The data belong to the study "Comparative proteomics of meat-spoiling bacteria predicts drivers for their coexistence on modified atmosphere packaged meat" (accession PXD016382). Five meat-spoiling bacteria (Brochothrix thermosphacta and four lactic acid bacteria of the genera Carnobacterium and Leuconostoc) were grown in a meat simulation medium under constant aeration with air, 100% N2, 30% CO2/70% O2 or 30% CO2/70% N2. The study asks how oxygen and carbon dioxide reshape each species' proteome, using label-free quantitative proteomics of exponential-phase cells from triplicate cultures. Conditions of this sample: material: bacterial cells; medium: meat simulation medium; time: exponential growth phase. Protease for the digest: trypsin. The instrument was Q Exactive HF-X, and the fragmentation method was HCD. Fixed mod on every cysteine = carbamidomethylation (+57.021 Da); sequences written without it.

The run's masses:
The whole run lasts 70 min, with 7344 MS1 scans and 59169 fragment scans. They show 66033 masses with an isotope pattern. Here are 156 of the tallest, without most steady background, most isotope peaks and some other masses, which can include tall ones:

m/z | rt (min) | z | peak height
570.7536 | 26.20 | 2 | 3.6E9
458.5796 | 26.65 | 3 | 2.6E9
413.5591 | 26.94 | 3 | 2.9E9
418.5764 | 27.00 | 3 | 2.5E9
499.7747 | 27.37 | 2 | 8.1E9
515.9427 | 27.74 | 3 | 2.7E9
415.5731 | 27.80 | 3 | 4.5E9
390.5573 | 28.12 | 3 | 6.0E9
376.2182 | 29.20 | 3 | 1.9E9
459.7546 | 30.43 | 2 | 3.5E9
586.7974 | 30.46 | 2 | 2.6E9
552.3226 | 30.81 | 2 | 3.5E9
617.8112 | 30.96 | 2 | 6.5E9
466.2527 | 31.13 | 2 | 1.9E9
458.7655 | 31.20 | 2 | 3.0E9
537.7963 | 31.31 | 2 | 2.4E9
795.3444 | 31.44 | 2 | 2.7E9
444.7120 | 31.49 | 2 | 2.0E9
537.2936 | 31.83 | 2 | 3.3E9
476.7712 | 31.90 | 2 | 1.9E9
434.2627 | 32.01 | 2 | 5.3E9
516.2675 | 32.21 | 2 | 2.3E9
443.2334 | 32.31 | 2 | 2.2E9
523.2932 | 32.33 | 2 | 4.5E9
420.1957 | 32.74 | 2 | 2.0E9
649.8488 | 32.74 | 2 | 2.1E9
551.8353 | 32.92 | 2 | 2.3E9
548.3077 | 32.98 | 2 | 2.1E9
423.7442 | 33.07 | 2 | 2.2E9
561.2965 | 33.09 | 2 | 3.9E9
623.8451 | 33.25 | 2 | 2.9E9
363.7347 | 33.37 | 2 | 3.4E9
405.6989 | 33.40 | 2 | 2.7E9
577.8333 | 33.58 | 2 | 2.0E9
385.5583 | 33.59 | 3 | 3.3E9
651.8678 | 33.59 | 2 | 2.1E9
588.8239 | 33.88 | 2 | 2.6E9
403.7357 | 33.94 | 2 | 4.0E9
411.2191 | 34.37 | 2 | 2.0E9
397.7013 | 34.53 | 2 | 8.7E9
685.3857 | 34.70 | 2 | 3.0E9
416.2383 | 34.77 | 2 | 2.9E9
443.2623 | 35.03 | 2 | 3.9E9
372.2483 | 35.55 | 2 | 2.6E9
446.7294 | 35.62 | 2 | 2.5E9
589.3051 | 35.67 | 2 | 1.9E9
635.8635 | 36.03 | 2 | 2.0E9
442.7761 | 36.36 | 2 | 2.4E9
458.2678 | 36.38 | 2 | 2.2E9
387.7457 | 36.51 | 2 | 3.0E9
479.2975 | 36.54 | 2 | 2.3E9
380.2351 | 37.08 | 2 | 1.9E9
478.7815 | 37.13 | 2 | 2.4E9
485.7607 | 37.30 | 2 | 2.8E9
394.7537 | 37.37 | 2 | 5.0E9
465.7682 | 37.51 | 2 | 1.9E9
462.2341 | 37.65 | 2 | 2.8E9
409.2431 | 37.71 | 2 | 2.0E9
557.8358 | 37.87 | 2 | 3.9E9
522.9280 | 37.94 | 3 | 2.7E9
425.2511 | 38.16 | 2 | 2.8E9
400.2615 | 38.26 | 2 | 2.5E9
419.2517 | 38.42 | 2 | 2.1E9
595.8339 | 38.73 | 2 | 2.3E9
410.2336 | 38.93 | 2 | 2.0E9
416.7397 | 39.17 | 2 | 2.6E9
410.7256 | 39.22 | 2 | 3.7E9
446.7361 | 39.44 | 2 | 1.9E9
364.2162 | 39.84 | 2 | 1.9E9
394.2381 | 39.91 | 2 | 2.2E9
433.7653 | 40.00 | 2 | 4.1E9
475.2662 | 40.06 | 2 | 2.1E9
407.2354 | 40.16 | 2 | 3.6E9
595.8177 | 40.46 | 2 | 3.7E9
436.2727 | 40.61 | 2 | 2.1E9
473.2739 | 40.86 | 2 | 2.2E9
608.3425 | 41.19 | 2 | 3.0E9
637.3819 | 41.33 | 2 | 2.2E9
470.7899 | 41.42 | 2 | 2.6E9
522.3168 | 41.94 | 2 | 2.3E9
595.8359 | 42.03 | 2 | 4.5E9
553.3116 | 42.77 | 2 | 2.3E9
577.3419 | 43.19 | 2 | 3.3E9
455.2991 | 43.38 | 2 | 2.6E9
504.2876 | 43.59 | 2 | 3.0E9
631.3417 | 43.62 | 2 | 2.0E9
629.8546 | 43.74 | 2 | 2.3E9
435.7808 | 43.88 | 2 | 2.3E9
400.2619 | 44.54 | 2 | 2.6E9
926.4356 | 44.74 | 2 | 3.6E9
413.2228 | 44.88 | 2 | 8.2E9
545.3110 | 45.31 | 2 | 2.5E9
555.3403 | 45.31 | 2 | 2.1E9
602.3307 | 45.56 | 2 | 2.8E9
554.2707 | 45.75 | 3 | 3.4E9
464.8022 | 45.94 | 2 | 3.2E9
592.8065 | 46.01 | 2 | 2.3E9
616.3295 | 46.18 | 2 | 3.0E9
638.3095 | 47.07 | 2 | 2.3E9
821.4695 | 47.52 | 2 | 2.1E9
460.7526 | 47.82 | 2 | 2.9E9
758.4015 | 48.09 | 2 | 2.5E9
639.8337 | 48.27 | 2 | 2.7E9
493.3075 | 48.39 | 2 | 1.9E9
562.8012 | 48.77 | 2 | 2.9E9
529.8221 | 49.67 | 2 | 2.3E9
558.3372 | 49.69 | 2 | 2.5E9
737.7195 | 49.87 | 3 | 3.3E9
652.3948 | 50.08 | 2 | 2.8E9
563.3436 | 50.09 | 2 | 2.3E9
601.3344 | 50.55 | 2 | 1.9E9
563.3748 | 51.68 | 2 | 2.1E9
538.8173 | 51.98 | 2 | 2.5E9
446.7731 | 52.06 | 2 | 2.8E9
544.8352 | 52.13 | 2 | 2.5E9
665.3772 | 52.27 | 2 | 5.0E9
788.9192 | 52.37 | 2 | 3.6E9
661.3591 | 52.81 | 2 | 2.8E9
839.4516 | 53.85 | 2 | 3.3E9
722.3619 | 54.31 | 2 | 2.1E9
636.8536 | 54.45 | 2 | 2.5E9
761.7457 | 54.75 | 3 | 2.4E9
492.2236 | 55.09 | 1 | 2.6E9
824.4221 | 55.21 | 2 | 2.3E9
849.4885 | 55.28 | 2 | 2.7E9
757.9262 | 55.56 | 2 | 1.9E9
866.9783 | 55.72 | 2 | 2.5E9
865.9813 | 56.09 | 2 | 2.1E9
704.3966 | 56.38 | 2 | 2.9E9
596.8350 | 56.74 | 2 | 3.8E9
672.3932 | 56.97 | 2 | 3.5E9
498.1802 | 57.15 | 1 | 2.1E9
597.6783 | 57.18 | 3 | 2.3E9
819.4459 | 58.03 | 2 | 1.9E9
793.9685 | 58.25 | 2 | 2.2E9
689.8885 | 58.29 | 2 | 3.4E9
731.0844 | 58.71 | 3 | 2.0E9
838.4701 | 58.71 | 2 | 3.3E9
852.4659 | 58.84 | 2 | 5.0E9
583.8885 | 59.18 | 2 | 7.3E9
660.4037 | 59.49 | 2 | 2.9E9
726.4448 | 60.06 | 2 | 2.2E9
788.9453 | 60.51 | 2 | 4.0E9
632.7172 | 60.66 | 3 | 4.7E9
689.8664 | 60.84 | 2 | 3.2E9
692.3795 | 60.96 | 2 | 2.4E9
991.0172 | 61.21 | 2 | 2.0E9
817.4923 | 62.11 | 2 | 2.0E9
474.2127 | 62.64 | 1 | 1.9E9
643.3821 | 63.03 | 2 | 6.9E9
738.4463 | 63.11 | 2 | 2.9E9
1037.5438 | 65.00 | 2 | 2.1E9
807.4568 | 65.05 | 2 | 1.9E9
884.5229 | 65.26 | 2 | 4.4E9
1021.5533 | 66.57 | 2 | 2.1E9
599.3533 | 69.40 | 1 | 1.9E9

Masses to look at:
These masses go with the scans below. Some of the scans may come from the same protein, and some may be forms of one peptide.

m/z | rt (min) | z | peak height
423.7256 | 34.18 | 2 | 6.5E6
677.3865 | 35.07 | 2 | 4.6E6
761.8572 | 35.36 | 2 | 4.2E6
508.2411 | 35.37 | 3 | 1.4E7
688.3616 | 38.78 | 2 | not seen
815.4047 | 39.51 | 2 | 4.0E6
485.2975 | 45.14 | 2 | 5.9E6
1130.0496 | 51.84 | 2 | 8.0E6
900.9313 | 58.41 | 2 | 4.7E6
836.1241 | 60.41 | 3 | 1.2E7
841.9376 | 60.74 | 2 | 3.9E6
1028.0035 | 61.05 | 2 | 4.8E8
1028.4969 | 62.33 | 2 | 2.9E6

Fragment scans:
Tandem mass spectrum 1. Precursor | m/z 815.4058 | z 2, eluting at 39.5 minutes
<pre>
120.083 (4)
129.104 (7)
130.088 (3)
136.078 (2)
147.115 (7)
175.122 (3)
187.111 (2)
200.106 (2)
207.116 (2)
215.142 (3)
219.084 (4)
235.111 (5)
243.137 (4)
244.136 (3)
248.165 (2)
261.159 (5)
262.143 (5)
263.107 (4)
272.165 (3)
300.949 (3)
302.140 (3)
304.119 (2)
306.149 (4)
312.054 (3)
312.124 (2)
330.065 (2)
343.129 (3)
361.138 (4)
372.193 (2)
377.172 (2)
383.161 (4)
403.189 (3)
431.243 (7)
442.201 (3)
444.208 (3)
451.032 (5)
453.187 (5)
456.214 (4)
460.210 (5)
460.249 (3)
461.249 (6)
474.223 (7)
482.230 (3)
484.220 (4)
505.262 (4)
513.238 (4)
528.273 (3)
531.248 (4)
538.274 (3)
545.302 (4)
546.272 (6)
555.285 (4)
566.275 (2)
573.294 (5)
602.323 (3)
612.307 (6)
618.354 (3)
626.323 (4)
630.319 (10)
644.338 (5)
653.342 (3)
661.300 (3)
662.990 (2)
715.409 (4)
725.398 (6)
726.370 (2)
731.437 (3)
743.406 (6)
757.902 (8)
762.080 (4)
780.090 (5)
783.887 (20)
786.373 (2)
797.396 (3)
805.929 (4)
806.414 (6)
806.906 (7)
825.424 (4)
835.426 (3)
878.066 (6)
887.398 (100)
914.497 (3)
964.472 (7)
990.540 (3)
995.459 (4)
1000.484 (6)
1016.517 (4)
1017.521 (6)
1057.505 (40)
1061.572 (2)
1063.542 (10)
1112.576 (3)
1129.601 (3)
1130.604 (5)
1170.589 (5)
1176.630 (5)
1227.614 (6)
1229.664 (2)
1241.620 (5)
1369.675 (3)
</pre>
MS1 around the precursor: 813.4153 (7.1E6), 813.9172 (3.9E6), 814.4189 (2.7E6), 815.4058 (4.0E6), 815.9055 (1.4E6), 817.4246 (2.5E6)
Proposed peptide: VSDTGIGIPEDDQQR
Chance of being right: 90%
What each peak is:
y1 +R	175.122
y3 +QQ	431.243
y4 +D	546.272
y5 +D	661.300
y7 +PE	887.398
y8 +I	1000.484
y9 +G	1057.505
y10 +I	1170.589
y11 +G	1227.614
b2 +VS	187.111
b3 +D	302.140
b4 +T	403.189
b5 +G	460.210
b6 +I	573.294
b7 +G	630.319
b8 +I	743.406
b5-H2O	442.201
b6-H2O	555.285
b7-H2O	612.307
b8-H2O	725.398
a6	545.302
a7	602.323
a8	715.409
TGI internal	272.165
SDT internal	304.119
SDTG internal	361.138
Apparently also in the isolation window: DRPDEIVTSVEQNK, charge 2, m/z 815.42; its peaks: y1 147.115, y2 261.159, b4 484.220, b7 825.424, b10 1112.576, b11 1241.620, b12 1369.675

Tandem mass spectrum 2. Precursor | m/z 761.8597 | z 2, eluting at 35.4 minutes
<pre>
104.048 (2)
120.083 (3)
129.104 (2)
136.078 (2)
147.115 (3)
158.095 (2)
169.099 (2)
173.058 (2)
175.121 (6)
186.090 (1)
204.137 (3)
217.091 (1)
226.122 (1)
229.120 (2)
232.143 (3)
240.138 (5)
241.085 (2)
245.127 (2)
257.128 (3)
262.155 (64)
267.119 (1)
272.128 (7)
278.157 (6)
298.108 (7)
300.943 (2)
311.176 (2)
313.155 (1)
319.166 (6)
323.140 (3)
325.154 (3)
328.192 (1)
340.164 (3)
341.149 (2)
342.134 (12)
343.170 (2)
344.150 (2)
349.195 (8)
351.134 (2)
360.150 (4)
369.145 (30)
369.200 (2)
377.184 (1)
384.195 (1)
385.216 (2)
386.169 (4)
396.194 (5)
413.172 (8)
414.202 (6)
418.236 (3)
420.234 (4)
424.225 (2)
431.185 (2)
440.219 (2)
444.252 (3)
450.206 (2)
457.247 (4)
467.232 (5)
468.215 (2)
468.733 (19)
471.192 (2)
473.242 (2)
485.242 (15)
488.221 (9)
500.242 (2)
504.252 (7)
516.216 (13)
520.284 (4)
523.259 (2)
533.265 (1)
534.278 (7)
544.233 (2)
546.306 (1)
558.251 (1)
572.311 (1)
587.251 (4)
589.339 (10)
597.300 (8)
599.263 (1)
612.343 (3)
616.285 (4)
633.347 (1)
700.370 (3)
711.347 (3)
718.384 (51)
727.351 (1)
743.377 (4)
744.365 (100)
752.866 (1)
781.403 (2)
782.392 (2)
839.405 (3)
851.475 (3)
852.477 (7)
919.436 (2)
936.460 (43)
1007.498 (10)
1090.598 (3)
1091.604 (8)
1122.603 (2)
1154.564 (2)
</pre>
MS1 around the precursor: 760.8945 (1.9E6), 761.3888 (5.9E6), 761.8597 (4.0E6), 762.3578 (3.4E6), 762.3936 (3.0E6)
Proposed peptide: EGE[-18.0106]AFAPGANPMHGR
Chance of being right: 45%
Next best: E[-18.0106]GEAFAPGANPMHGR, probability 45%
The peaks do not settle the modification site.
What each peak is for the first candidate:
y1 +R	175.121
y2 +G	232.143
y3 +H	369.200
y4 +M	500.242
y5 +P	597.300
y6 +N	711.347
y8 +GA	839.405
y9 +P	936.460
y9²⁺	468.733
y10 +A	1007.498
y10²⁺	504.252
y11 +F	1154.564
b3 +EGE[-18.0106]	298.108
b4 +A	369.145
b5 +F	516.216
b6 +A	587.251
y1-NH3	158.095
y9-NH3	919.436
b4-H2O	351.134
a4	341.149
a5	488.221
APG internal	226.122
PGAN internal	340.164
immonium F	120.083

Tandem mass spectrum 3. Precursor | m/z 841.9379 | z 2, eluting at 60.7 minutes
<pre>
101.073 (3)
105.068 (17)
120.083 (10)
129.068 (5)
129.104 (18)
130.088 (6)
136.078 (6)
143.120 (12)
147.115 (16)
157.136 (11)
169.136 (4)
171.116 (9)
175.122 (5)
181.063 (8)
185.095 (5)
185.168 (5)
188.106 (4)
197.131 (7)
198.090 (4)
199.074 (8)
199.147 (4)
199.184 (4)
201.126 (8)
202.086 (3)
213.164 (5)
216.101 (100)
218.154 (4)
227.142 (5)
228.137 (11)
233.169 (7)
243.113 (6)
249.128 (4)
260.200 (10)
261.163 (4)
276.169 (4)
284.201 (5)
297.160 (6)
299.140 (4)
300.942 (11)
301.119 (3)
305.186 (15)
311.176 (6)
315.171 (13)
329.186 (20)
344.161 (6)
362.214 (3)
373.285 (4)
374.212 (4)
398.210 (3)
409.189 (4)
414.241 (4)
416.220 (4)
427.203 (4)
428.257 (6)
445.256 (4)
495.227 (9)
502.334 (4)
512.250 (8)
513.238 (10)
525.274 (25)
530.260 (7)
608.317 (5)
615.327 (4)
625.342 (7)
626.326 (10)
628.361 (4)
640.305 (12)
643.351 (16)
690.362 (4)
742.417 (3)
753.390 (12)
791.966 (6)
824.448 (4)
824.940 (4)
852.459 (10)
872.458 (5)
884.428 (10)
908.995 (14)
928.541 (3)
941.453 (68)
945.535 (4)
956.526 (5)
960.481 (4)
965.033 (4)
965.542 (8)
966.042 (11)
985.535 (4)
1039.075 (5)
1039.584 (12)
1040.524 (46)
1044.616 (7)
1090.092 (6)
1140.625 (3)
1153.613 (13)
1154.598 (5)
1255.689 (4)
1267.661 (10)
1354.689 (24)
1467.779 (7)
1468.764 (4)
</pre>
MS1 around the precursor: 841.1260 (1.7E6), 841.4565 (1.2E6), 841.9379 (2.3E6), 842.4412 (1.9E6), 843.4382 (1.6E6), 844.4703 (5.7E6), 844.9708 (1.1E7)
Proposed peptide: SQISNLVGMLDGYSAK
Chance of being right: 99%
What each peak is:
y1 +K	147.115
y2 +A	218.154
y3 +S	305.186
y5 +GY	525.274
y6 +D	640.305
y7 +L	753.390
y8 +M	884.428
y9 +G	941.453
y10 +V	1040.524
y11 +L	1153.613
y12 +N	1267.661
y13 +S	1354.689
y14 +I	1467.779
b2 +SQ	216.101
b3 +I	329.186
b4 +S	416.220
b5 +N	530.260
b6 +L	643.351
b7 +V	742.417
y1-H2O	129.104
y1-NH3	130.088
y2-NH3	201.126
b2-H2O	198.090
b2-NH3	199.074
b3-H2O	311.176
b4-H2O	398.210
b5-H2O	512.250
b5-NH3	513.238
b6-H2O	625.342
b6-NH3	626.326
a2	188.106
LV-CO internal	185.168
SN internal	202.086
LV internal	213.164
NL internal	228.137
ISN-H2O internal	297.160
ISN internal	315.171
SNLV internal	414.241
ISNL internal	428.257
immonium Q	101.073
immonium Y	136.078

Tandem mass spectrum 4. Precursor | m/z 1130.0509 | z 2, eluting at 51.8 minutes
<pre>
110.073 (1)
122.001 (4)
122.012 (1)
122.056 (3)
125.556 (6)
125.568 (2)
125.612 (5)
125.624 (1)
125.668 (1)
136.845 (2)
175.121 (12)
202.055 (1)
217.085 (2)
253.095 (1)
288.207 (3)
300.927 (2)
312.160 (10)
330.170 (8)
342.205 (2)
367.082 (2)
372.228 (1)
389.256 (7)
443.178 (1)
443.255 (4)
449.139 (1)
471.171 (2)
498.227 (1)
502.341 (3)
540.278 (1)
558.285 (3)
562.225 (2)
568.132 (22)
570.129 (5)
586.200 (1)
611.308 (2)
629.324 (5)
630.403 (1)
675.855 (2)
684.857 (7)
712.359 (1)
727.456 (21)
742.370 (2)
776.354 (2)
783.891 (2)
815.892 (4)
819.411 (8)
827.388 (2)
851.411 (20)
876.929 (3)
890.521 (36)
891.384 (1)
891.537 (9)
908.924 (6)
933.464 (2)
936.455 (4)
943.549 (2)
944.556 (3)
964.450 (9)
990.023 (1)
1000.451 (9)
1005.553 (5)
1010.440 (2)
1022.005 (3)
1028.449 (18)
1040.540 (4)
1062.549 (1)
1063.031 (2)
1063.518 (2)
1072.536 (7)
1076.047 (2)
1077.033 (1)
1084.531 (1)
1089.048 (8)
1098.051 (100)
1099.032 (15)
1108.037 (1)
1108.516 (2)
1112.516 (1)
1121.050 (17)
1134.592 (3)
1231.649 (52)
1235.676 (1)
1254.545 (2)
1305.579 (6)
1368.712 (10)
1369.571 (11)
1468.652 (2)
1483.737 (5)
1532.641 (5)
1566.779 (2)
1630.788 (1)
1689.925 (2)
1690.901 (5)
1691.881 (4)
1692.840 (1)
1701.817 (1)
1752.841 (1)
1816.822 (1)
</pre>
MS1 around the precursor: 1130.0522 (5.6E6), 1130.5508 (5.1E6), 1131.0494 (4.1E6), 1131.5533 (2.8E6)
Proposed peptide: DTLLDAM[+15.9949]DHPEDYPQLTIR
Chance of being right: 99%
What each peak is:
y1 +R	175.121
y2 +I	288.207
y3 +T	389.256
y4 +L	502.341
y5 +Q	630.403
y6 +P	727.456
y7 +Y	890.521
y8 +D	1005.553
y9 +E	1134.592
y10 +P	1231.649
y11 +H	1368.712
y11²⁺	684.857
y12 +D	1483.737
y12²⁺	742.370
y13 +M[+15.9949]	1630.788
y13²⁺	815.892
y14 +A	1701.817
y14²⁺	851.411
y15²⁺ +D	908.924
y17²⁺ +LL	1022.005
y18²⁺ +T	1072.536
b2 +DT	217.085
b3 +L	330.170
b4 +L	443.255
b5 +D	558.285
b6 +A	629.324
b7 +M[+15.9949]	776.354
b8 +D	891.384
b9 +H	1028.449
b11 +PE	1254.545
b12 +D	1369.571
b13 +Y	1532.641
y3-NH3	372.228
y11-H2O²⁺	675.855
y13-CH4SO	1566.779
y13-CH4SO²⁺	783.891
y14-CH4SO²⁺	819.411
y15-CH4SO	1752.841
y15-CH4SO²⁺	876.929
y18-CH4SO²⁺	1040.540
b3-H2O	312.160
b5-H2O	540.278
b6-H2O	611.308
b7-CH4SO	712.359
b8-CH4SO	827.388
b9-CH4SO	964.450
b9-H2O	1010.440
b12-CH4SO	1305.579
b13-CH4SO	1468.652
a9	1000.451
parent-CH4SO²⁺	1098.051
parent-H2O²⁺	1121.050
DH internal	253.095
LLD internal	342.205
DAM[+15.9949]D internal	449.139
AM[+15.9949]DH internal	471.171
immonium H	110.073

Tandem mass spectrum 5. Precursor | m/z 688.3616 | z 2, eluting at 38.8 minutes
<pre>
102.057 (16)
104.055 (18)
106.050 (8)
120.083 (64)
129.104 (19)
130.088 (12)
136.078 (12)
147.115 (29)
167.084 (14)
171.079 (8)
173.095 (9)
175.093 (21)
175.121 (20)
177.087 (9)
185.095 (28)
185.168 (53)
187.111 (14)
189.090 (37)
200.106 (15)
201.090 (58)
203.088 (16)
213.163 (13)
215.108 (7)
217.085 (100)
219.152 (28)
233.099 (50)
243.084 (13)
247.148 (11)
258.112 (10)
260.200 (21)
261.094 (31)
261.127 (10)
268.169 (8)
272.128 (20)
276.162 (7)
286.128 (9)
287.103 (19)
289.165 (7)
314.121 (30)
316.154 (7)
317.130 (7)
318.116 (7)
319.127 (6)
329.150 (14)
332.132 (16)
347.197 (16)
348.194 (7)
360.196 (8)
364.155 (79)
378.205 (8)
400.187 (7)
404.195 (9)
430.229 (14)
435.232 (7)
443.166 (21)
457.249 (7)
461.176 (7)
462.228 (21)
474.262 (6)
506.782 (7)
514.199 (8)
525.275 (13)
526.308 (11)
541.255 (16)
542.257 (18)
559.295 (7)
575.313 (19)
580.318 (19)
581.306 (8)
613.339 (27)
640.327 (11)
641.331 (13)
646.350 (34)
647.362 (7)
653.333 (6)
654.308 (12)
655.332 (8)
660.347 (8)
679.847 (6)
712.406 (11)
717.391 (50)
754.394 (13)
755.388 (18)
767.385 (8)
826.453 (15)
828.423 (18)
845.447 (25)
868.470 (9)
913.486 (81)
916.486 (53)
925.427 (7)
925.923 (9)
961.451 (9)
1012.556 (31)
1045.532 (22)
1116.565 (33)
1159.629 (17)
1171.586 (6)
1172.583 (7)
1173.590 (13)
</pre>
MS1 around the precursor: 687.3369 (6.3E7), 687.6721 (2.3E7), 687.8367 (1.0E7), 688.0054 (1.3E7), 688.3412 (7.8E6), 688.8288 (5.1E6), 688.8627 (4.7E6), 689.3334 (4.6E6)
Proposed peptide: SEFVSNVSHELK
Chance of being right: 90%
What each peak is:
y1 +K	147.115
y2 +L	260.200
y4 +HE	526.308
y5 +S	613.339
y6 +V	712.406
y7 +N	826.453
y8 +S	913.486
y8²⁺	457.249
y9 +V	1012.556
y9²⁺	506.782
y10 +F	1159.629
y10²⁺	580.318
b2 +SE	217.085
b3 +F	364.155
y1-H2O	129.104
y1-NH3	130.088
y6-NH3²⁺	348.194
a2	189.090
parent-NH3²⁺	679.847
immonium E	102.057
immonium F	120.083
Apparently also in the isolation window: EMAEAQAALDAEK, charge 2, m/z 688.83; its peaks: b2 261.094, b3 332.132, y3 347.197, b4 461.176, y4 462.228, y5 575.313, y6 646.350, y7 717.391, y8 845.447, y9 916.486, y10 1045.532, y11 1116.565

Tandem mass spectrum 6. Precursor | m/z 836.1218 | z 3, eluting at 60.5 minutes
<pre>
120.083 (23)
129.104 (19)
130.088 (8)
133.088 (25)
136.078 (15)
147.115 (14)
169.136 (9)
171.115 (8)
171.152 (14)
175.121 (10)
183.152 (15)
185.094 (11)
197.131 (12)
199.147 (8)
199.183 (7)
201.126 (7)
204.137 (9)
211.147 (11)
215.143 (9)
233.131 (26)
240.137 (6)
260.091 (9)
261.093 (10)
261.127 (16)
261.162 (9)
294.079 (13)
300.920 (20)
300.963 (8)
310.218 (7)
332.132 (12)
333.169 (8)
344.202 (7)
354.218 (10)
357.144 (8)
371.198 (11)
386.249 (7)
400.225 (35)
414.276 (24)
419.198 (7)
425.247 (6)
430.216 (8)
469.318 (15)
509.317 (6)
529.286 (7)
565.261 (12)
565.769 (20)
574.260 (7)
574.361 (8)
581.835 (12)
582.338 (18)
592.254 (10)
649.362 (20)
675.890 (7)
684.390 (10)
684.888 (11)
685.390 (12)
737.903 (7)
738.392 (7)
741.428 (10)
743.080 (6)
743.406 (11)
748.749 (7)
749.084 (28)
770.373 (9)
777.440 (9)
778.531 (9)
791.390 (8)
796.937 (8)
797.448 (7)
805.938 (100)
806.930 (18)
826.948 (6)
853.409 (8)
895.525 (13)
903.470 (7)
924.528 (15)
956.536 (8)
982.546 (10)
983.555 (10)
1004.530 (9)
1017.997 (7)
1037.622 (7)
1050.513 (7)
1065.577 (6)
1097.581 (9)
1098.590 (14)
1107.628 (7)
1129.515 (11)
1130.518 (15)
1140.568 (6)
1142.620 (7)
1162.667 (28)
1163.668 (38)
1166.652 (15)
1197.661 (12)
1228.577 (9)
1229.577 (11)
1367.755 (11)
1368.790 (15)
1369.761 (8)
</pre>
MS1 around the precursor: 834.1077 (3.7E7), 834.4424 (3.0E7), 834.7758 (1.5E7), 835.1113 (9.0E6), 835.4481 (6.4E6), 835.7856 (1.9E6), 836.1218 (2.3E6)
Proposed peptide: NPLNHNYFEVLPSYQLSNLIK isolated at M+3
Chance of being right: 75%
What each peak is:
y1 +K	147.115
y5	574.361
y9	1065.577
y10 +P	1162.667
y10²⁺	581.835
b7	853.409
b9 +FE	1129.515
b9²⁺	565.261
b10 +V	1228.577
y1-H2O	129.104
y1-NH3	130.088
y4-H2O	469.318
y13-H2O²⁺	743.406
immonium F	120.083
immonium Y	136.078
y10²⁺ isotope	582.338
b9 isotope	1130.518
y10 isotope	1163.668
b10 isotope	1229.577

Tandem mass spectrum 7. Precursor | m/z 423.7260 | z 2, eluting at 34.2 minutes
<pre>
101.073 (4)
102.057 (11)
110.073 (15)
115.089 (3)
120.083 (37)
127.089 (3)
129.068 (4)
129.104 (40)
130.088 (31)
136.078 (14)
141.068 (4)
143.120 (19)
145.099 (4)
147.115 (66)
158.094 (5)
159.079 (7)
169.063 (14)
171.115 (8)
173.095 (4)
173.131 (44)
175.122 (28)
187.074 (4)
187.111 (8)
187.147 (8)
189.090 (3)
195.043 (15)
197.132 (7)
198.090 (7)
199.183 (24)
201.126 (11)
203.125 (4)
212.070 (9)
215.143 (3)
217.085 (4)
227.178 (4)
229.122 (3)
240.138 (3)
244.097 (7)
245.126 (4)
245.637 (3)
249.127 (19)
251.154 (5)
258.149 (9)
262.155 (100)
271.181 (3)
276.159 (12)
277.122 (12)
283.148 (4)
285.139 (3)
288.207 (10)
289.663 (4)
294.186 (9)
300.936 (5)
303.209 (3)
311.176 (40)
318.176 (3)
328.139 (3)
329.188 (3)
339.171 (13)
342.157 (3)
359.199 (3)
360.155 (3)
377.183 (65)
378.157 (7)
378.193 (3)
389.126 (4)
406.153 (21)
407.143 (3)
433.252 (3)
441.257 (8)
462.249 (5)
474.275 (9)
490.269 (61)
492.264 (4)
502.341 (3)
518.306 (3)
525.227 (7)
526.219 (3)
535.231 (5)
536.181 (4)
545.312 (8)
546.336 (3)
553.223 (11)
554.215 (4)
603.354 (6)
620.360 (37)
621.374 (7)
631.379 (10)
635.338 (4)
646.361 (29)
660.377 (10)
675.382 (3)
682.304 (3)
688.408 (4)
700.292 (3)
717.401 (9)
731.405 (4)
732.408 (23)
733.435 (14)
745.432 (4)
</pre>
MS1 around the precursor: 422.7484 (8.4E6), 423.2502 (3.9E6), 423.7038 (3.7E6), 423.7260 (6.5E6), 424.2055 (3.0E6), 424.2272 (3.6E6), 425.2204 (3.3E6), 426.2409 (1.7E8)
Proposed peptide: EGGLLDSR
Chance of being right: 99%
What each peak is:
y1 +R	175.122
y2 +S	262.155
y3 +D	377.183
y4 +L	490.269
y4²⁺	245.637
y5 +L	603.354
y6 +G	660.377
y7 +G	717.401
y7²⁺	359.199
b2 +EG	187.074
b3 +G	244.097
y1-NH3	158.094
y2-NH3	245.126
y3-NH3	360.155
b2-H2O	169.063
b4-H2O	339.171
a1	102.057
a2	159.079

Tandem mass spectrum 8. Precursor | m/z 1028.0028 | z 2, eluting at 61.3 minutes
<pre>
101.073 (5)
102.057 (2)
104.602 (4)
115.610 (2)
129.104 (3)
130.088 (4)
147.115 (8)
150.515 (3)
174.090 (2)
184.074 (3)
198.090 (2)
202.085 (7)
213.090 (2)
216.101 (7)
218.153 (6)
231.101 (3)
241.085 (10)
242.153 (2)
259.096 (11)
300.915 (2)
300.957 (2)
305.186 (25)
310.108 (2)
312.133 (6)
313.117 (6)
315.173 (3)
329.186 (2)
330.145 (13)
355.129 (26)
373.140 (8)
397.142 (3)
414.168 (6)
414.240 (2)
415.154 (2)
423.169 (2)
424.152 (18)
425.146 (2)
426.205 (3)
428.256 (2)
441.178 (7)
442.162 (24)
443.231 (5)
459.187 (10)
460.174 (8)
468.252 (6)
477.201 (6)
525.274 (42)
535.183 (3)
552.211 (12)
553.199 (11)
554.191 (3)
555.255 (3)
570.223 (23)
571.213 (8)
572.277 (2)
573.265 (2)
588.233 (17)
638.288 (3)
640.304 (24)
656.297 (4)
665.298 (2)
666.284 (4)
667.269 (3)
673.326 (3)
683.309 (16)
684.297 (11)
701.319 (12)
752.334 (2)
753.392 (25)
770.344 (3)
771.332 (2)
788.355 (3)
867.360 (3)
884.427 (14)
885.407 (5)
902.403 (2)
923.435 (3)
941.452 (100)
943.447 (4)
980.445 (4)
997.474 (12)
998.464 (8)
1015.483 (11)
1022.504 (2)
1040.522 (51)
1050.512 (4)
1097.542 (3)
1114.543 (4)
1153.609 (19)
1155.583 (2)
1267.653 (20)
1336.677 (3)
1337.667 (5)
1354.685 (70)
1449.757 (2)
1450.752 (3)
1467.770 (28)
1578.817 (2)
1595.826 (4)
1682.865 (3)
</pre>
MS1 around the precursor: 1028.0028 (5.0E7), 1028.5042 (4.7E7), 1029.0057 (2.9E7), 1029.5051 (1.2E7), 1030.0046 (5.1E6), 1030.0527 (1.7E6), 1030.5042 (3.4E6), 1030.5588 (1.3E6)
Relative to scan 3, the neutral mass is about 372.13 Da heavier. The peaks in common include scan 3's y7, y8, y9, y10, y11, y12, y13 and y14. Moved by the same mass: scan 3's b2 to 588.233 (b5 here), b3 to 701.319 (b6 here), b4 to 788.355 (b7 here), b5 to 902.403 (b8 here), b6 to 1015.483 (b9 here).
Proposed peptide: EENSQISNLVGMLDGYSAK
Chance of being right: 99%
What each peak is:
y1 +K	147.115
y2 +A	218.153
y3 +S	305.186
y4 +Y	468.252
y5 +G	525.274
y6 +D	640.304
y7 +L	753.392
y8 +M	884.427
y9 +G	941.452
y10 +V	1040.522
y11 +L	1153.609
y12 +N	1267.653
y13 +S	1354.685
y14 +I	1467.770
y15 +Q	1595.826
y16 +S	1682.865
b2 +EE	259.096
b3 +N	373.140
b4 +S	460.174
b5 +Q	588.233
b6 +I	701.319
b7 +S	788.355
b8 +N	902.403
b9 +L	1015.483
b10 +V	1114.543
y1-H2O	129.104
y1-NH3	130.088
y9-H2O	923.435
y10-H2O	1022.504
y13-H2O	1336.677
y13-NH3	1337.667
y14-H2O	1449.757
y14-NH3	1450.752
y15-NH3	1578.817
b2-H2O	241.085
b3-H2O	355.129
b4-H2O	442.162
b5-H2O	570.223
b5-NH3	571.213
b6-H2O	683.309
b6-NH3	684.297
b7-H2O	770.344
b7-NH3	771.332
b9-H2O	997.474
b9-NH3	998.464
a1	102.057
a2	231.101
a6	673.326
NS-CO internal	174.090
NS-H2O internal	184.074
SQ-H2O internal	198.090
NS internal	202.085
SQ internal	216.101
QI internal	242.153
NSQ-H2O internal	312.133
ISN internal	315.173
SQI internal	329.186
NSQ internal	330.145
SNLV internal	414.240
ISNL internal	428.256
NSQI internal	443.231
ENSQ internal	459.187
immonium Q	101.073

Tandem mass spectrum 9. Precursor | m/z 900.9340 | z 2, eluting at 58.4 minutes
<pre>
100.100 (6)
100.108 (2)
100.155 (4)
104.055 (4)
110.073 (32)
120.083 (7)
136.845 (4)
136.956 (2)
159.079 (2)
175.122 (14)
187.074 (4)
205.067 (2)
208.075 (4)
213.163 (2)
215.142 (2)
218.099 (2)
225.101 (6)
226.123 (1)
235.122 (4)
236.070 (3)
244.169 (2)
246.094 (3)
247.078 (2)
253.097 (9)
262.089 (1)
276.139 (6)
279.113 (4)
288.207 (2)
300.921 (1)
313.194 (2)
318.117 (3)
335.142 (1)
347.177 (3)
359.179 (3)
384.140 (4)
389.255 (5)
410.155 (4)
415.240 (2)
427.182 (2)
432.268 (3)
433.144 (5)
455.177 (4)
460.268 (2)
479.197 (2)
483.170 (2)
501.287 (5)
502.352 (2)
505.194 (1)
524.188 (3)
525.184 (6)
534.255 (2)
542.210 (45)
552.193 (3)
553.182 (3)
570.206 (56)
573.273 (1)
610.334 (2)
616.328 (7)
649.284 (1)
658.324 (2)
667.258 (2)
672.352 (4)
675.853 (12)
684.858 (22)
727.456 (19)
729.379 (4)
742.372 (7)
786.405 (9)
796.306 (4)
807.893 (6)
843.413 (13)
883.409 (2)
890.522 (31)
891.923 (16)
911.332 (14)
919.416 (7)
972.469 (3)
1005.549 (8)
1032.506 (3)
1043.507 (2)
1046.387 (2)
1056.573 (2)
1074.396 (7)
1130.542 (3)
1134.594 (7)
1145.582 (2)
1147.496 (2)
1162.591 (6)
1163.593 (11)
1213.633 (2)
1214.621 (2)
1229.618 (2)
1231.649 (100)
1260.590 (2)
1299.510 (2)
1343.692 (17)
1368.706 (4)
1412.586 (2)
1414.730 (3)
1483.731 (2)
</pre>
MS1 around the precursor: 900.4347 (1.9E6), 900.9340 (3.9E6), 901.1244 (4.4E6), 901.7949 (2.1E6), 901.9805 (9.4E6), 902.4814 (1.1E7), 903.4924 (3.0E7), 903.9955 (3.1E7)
Relative to scan 4, the neutral mass is about 458.23 Da lighter. Recurring here: that scan's y7, y8, y9, y10, y11, y11²⁺, y12 and y12²⁺. Shifted by that mass: scan 4's b7 to 318.117 (b3 here), b8 to 433.144 (b4 here), b9 to 570.206 (b5 here), b11 to 796.306 (b7 here), b12 to 911.332 (b8 here).
Proposed peptide: DAMDHPEDYPQLTIR
Chance of being right: 90%
What each peak is:
y1 +R	175.122
y2 +I	288.207
y3 +T	389.255
y6 +PQL	727.456
y7 +Y	890.522
y8 +D	1005.549
y9 +E	1134.594
y10 +P	1231.649
y10²⁺	616.328
y11 +H	1368.706
y11²⁺	684.858
y12 +D	1483.731
y12²⁺	742.372
y13²⁺ +M	807.893
y14²⁺ +A	843.413
b2 +DA	187.074
b3 +M	318.117
b4 +D	433.144
b5 +H	570.206
b6 +P	667.258
b7 +E	796.306
b8 +D	911.332
b9 +Y	1074.396
b11 +PQ	1299.510
b12 +L	1412.586
y10-H2O	1213.633
y10-NH3	1214.621
y11-H2O²⁺	675.853
b5-H2O	552.193
a2	159.079
a5	542.210
parent-H2O²⁺	891.923
LT internal	215.142
DH-CO internal	225.101
PQ internal	226.123
HP internal	235.122
MD internal	247.078
DH internal	253.097
MDH internal	384.140
AMDH internal	455.177
DHPE internal	479.197
immonium M	104.055
immonium H	110.073

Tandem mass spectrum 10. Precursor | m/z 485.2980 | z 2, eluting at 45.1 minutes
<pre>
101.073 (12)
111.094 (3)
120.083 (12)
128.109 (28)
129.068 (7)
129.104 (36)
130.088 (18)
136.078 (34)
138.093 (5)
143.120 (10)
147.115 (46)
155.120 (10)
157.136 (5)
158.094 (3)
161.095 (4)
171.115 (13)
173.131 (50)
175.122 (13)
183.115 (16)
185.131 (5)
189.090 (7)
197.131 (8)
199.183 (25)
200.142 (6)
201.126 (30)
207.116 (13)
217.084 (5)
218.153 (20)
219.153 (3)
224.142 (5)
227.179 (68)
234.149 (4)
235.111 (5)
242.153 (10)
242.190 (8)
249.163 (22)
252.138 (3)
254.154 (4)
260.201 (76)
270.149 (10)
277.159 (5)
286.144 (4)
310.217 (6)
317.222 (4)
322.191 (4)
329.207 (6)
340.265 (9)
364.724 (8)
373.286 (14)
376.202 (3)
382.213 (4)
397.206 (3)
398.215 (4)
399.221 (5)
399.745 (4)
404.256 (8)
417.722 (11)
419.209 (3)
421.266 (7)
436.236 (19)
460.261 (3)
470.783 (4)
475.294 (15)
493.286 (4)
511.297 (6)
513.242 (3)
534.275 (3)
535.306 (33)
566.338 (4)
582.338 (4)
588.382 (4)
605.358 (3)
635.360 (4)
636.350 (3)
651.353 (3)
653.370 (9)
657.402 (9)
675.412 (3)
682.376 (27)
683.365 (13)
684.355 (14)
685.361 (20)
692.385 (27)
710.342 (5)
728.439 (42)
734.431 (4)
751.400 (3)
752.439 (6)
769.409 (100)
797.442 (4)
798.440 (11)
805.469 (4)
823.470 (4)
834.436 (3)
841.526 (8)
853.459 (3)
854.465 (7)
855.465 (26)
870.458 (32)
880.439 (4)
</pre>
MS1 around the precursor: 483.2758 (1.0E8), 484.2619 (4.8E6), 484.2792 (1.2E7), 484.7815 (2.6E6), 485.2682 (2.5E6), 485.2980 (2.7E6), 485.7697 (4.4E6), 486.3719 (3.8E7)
Proposed peptide: GALAS[-18.0106]LASVAK
Chance of being right: 85%
What each peak is:
y1 +K	147.115
y2 +A	218.153
y3 +V	317.222
y4 +S	404.256
y5 +A	475.294
y6 +L	588.382
y7 +S[-18.0106]	657.402
y7²⁺	329.207
y8 +A	728.439
y8²⁺	364.724
y9 +L	841.526
y9²⁺	421.266
b2 +GA	129.068
b3 +L	242.153
b5 +AS[-18.0106]	382.213
b7 +LA	566.338
b8 +S	653.370
b9 +V	752.439
y1-H2O	129.104
y1-NH3	130.088
y2-H2O	200.142
y2-NH3	201.126
b3-H2O	224.142
b8-H2O	635.360
b9-H2O	734.431
b10-H2O	805.469
a2	101.073
LAS[-18.0106] internal	254.154

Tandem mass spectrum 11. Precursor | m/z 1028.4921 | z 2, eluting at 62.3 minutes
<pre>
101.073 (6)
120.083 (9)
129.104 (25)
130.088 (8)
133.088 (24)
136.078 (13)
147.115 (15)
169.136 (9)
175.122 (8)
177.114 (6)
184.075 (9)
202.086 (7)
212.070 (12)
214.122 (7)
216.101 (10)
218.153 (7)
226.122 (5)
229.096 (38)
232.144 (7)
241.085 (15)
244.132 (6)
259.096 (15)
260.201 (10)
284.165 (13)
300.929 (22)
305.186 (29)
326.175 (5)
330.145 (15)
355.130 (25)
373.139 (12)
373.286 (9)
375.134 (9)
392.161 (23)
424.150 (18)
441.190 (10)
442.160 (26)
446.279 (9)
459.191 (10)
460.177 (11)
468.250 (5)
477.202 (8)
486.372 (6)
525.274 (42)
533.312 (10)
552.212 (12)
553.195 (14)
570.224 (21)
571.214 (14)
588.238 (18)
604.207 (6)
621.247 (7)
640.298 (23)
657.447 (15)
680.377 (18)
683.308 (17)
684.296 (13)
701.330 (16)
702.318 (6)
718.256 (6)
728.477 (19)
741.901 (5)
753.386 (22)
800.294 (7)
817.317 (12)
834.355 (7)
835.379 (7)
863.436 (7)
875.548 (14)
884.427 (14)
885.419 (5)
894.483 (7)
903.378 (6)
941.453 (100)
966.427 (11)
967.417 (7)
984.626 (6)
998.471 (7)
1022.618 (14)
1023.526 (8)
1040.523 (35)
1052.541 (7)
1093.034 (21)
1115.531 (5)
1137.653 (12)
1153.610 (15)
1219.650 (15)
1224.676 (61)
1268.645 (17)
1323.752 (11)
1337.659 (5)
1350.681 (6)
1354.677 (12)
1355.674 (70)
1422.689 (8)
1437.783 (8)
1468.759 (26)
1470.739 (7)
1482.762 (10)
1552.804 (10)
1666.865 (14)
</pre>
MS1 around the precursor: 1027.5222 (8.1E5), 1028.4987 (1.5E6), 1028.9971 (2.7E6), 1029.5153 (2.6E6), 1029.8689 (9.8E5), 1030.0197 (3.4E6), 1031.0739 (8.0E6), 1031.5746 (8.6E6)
Relative to scan 8, this peptide measures about 0.98 Da heavier. Recurring here: scan 8's y4, y5, y6, y7, y8, y9, y10 and y11. Shifted by that mass: scan 8's b8 to 903.378, b10 to 1115.531, y12 to 1268.645, y13 to 1355.674, y14 to 1468.759.
Proposed peptide: EENSQISN[+0.9840]LVGMLDGYSAK
Chance of being right: 99%
What each peak is:
y1 +K	147.115
y2 +A	218.153
y3 +S	305.186
y4 +Y	468.250
y5 +G	525.274
y6 +D	640.298
y7 +L	753.386
y8 +M	884.427
y9 +G	941.453
y10 +V	1040.523
y11 +L	1153.610
y12 +N[+0.9840]	1268.645
y13 +S	1355.674
y14 +I	1468.759
b2 +EE	259.096
b3 +N	373.139
b4 +S	460.177
b5 +Q	588.238
b6 +I	701.330
b8 +SN[+0.9840]	903.378
b10 +LV	1115.531
y1-H2O	129.104
y1-NH3	130.088
y13-H2O	1337.659
b2-H2O	241.085
b3-H2O	355.130
b4-H2O	442.160
b5-H2O	570.224
b5-NH3	571.214
b6-H2O	683.308
b6-NH3	684.296
b9-H2O	998.471
NS-H2O internal	184.075
NS internal	202.086
SQ internal	216.101
NSQ internal	330.145
ENSQ internal	459.191
immonium Q	101.073
immonium Y	136.078

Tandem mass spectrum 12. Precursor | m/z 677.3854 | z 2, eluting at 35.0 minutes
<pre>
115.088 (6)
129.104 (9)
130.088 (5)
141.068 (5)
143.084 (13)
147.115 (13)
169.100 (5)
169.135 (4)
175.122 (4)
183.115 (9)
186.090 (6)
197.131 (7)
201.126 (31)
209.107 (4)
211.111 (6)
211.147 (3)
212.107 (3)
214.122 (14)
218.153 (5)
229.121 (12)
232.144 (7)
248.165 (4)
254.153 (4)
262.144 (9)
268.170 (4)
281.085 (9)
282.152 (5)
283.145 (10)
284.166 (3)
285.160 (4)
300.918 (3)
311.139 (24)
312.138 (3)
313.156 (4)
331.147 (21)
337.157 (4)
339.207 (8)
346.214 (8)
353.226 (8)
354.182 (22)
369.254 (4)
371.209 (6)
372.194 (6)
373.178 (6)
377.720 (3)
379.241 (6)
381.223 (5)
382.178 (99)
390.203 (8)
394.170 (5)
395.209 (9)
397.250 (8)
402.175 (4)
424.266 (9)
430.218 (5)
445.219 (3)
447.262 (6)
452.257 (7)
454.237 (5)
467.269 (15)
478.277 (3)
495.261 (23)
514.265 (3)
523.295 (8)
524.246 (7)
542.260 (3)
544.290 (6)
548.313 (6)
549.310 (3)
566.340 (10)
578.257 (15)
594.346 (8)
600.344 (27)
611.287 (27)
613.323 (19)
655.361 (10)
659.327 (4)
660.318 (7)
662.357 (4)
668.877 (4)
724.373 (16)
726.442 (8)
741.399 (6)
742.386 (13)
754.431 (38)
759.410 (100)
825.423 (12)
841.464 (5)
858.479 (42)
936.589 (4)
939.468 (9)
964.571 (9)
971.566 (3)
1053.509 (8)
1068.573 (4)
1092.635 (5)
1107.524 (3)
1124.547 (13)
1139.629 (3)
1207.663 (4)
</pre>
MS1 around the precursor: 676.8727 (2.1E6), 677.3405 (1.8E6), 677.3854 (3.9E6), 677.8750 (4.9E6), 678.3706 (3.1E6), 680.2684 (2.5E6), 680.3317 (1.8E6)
Proposed peptide: RVDANVVPIQDK
Chance of being right: 99%
What each peak is:
y1 +K	147.115
y2 +D	262.144
y3 +Q	390.203
y5 +PI	600.344
b3 +RVD	371.209
b6 +ANV	655.361
b7 +V	754.431
b7²⁺	377.720
b9 +PI	964.571
b10 +Q	1092.635
b11 +D	1207.663
y1-H2O	129.104
y1-NH3	130.088
y3-H2O	372.194
y3-NH3	373.178
b3-NH3	354.182
parent-NH3²⁺	668.877
Apparently also in the isolation window: EVANNTLSEYGR, charge 2, m/z 676.84; its peaks: y1 175.122, b2 229.121, y2 232.144, y3 395.209, y5 611.287, y6 724.373, b7 742.386, y7 825.423, y8 939.468, y9 1053.509, y10 1124.547

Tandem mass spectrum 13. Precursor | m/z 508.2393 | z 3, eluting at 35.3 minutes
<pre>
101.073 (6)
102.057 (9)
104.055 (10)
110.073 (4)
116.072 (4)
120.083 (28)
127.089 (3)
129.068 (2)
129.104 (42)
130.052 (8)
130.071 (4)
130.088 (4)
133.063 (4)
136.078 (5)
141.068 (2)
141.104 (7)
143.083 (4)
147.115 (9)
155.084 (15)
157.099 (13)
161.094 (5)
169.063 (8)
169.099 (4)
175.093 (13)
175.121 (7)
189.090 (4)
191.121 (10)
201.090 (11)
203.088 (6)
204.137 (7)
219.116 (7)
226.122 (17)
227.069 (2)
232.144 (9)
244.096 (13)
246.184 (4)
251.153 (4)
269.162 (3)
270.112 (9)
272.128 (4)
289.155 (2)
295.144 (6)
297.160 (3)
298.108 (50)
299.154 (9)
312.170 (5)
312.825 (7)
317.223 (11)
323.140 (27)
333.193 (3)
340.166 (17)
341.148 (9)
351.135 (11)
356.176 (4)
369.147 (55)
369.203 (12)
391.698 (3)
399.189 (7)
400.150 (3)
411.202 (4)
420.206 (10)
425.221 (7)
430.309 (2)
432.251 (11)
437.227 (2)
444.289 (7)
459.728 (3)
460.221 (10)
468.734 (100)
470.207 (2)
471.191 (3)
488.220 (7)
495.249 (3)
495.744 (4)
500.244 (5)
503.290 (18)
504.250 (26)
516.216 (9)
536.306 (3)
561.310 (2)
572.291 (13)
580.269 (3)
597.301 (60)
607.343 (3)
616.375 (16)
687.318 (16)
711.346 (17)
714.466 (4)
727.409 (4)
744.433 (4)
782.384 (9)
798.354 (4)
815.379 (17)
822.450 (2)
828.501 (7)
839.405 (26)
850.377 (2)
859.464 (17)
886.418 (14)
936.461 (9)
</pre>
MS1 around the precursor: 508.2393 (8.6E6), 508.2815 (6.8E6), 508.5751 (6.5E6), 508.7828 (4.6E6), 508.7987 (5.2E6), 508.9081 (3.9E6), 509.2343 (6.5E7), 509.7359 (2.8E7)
Proposed peptide: EGE[-18.0106]AFAPGANPMHGR
Chance of being right: 50%
Next best: E[-18.0106]GEAFAPGANPMHGR, probability 35%
The peaks do not settle the modification site.
What each peak is for the first candidate:
y1 +R	175.121
y2 +G	232.144
y3 +H	369.203
y4 +M	500.244
y5 +P	597.301
y5²⁺	299.154
y6 +N	711.346
y6²⁺	356.176
y7 +A	782.384
y7²⁺	391.698
y8 +G	839.405
y8²⁺	420.206
y9 +P	936.461
y9²⁺	468.734
y10²⁺ +A	504.250
b3 +EGE[-18.0106]	298.108
b4 +A	369.147
b5 +F	516.216
y5-NH3	580.269
y9-NH3²⁺	460.221
y10-NH3²⁺	495.744
b2-H2O	169.063
b4-H2O	351.135
a1	102.057
a3	270.112
a4	341.148
a5	488.220
GA-CO internal	101.073
PG-CO internal	127.089
GA internal	129.068
AP-CO internal	141.104
PG internal	155.084
AP internal	169.099
AF-CO internal	191.121
AF internal	219.116
APG internal	226.122
APGA internal	297.160
PGAN internal	340.166
immonium M	104.055
immonium H	110.073
immonium F	120.083

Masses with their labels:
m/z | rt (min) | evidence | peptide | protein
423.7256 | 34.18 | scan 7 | EGGLLDSR | histidine kinase (A0A1D2LG12)
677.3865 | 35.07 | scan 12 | RVDANVVPIQDK | histidine kinase (A0A1D2LG12)
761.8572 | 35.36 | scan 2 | EGE[-18.0106]AFAPGANPMHGR (site uncertain) | pflB
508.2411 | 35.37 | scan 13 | EGE[-18.0106]AFAPGANPMHGR (site uncertain) | pflB
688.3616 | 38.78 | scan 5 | SEFVSNVSHELK | histidine kinase (A0A1D2LG12)
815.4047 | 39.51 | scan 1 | VSDTGIGIPEDDQQR | histidine kinase (A0A1D2LG12)
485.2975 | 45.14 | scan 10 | GALAS[-18.0106]LASVAK | pflB
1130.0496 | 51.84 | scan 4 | DTLLDAM[+15.9949]DHPEDYPQLTIR | pflB
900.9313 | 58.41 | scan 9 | DAMDHPEDYPQLTIR | pflB
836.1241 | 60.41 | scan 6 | NPLNHNYFEVLPSYQLSNLIK isolated at M+3 (uncertain) | histidine kinase (A0A1D2LG12), if the peptide is right
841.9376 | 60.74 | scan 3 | SQISNLVGMLDGYSAK | pflB
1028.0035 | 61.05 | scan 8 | EENSQISNLVGMLDGYSAK | pflB
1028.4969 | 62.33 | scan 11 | EENSQISN[+0.9840]LVGMLDGYSAK | pflB

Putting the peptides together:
- Scans 1, 5, 7 and 12: 4 peptides of histidine kinase (BTBSAS_70073, A0A1D2LG12). These scans cover residues 75-82, 332-343, 369-380 and 522-536 of its 595 residues. Scan 6 may belong here too.
- Scans 2, 3, 4, 8, 9, 10, 11 and 13: 6 peptides of Formate acetyltransferase (pflB, A0A2X0QM41). These scans cover residues 626-640, 644-654, 678-696 and 709-727 of its 755 residues.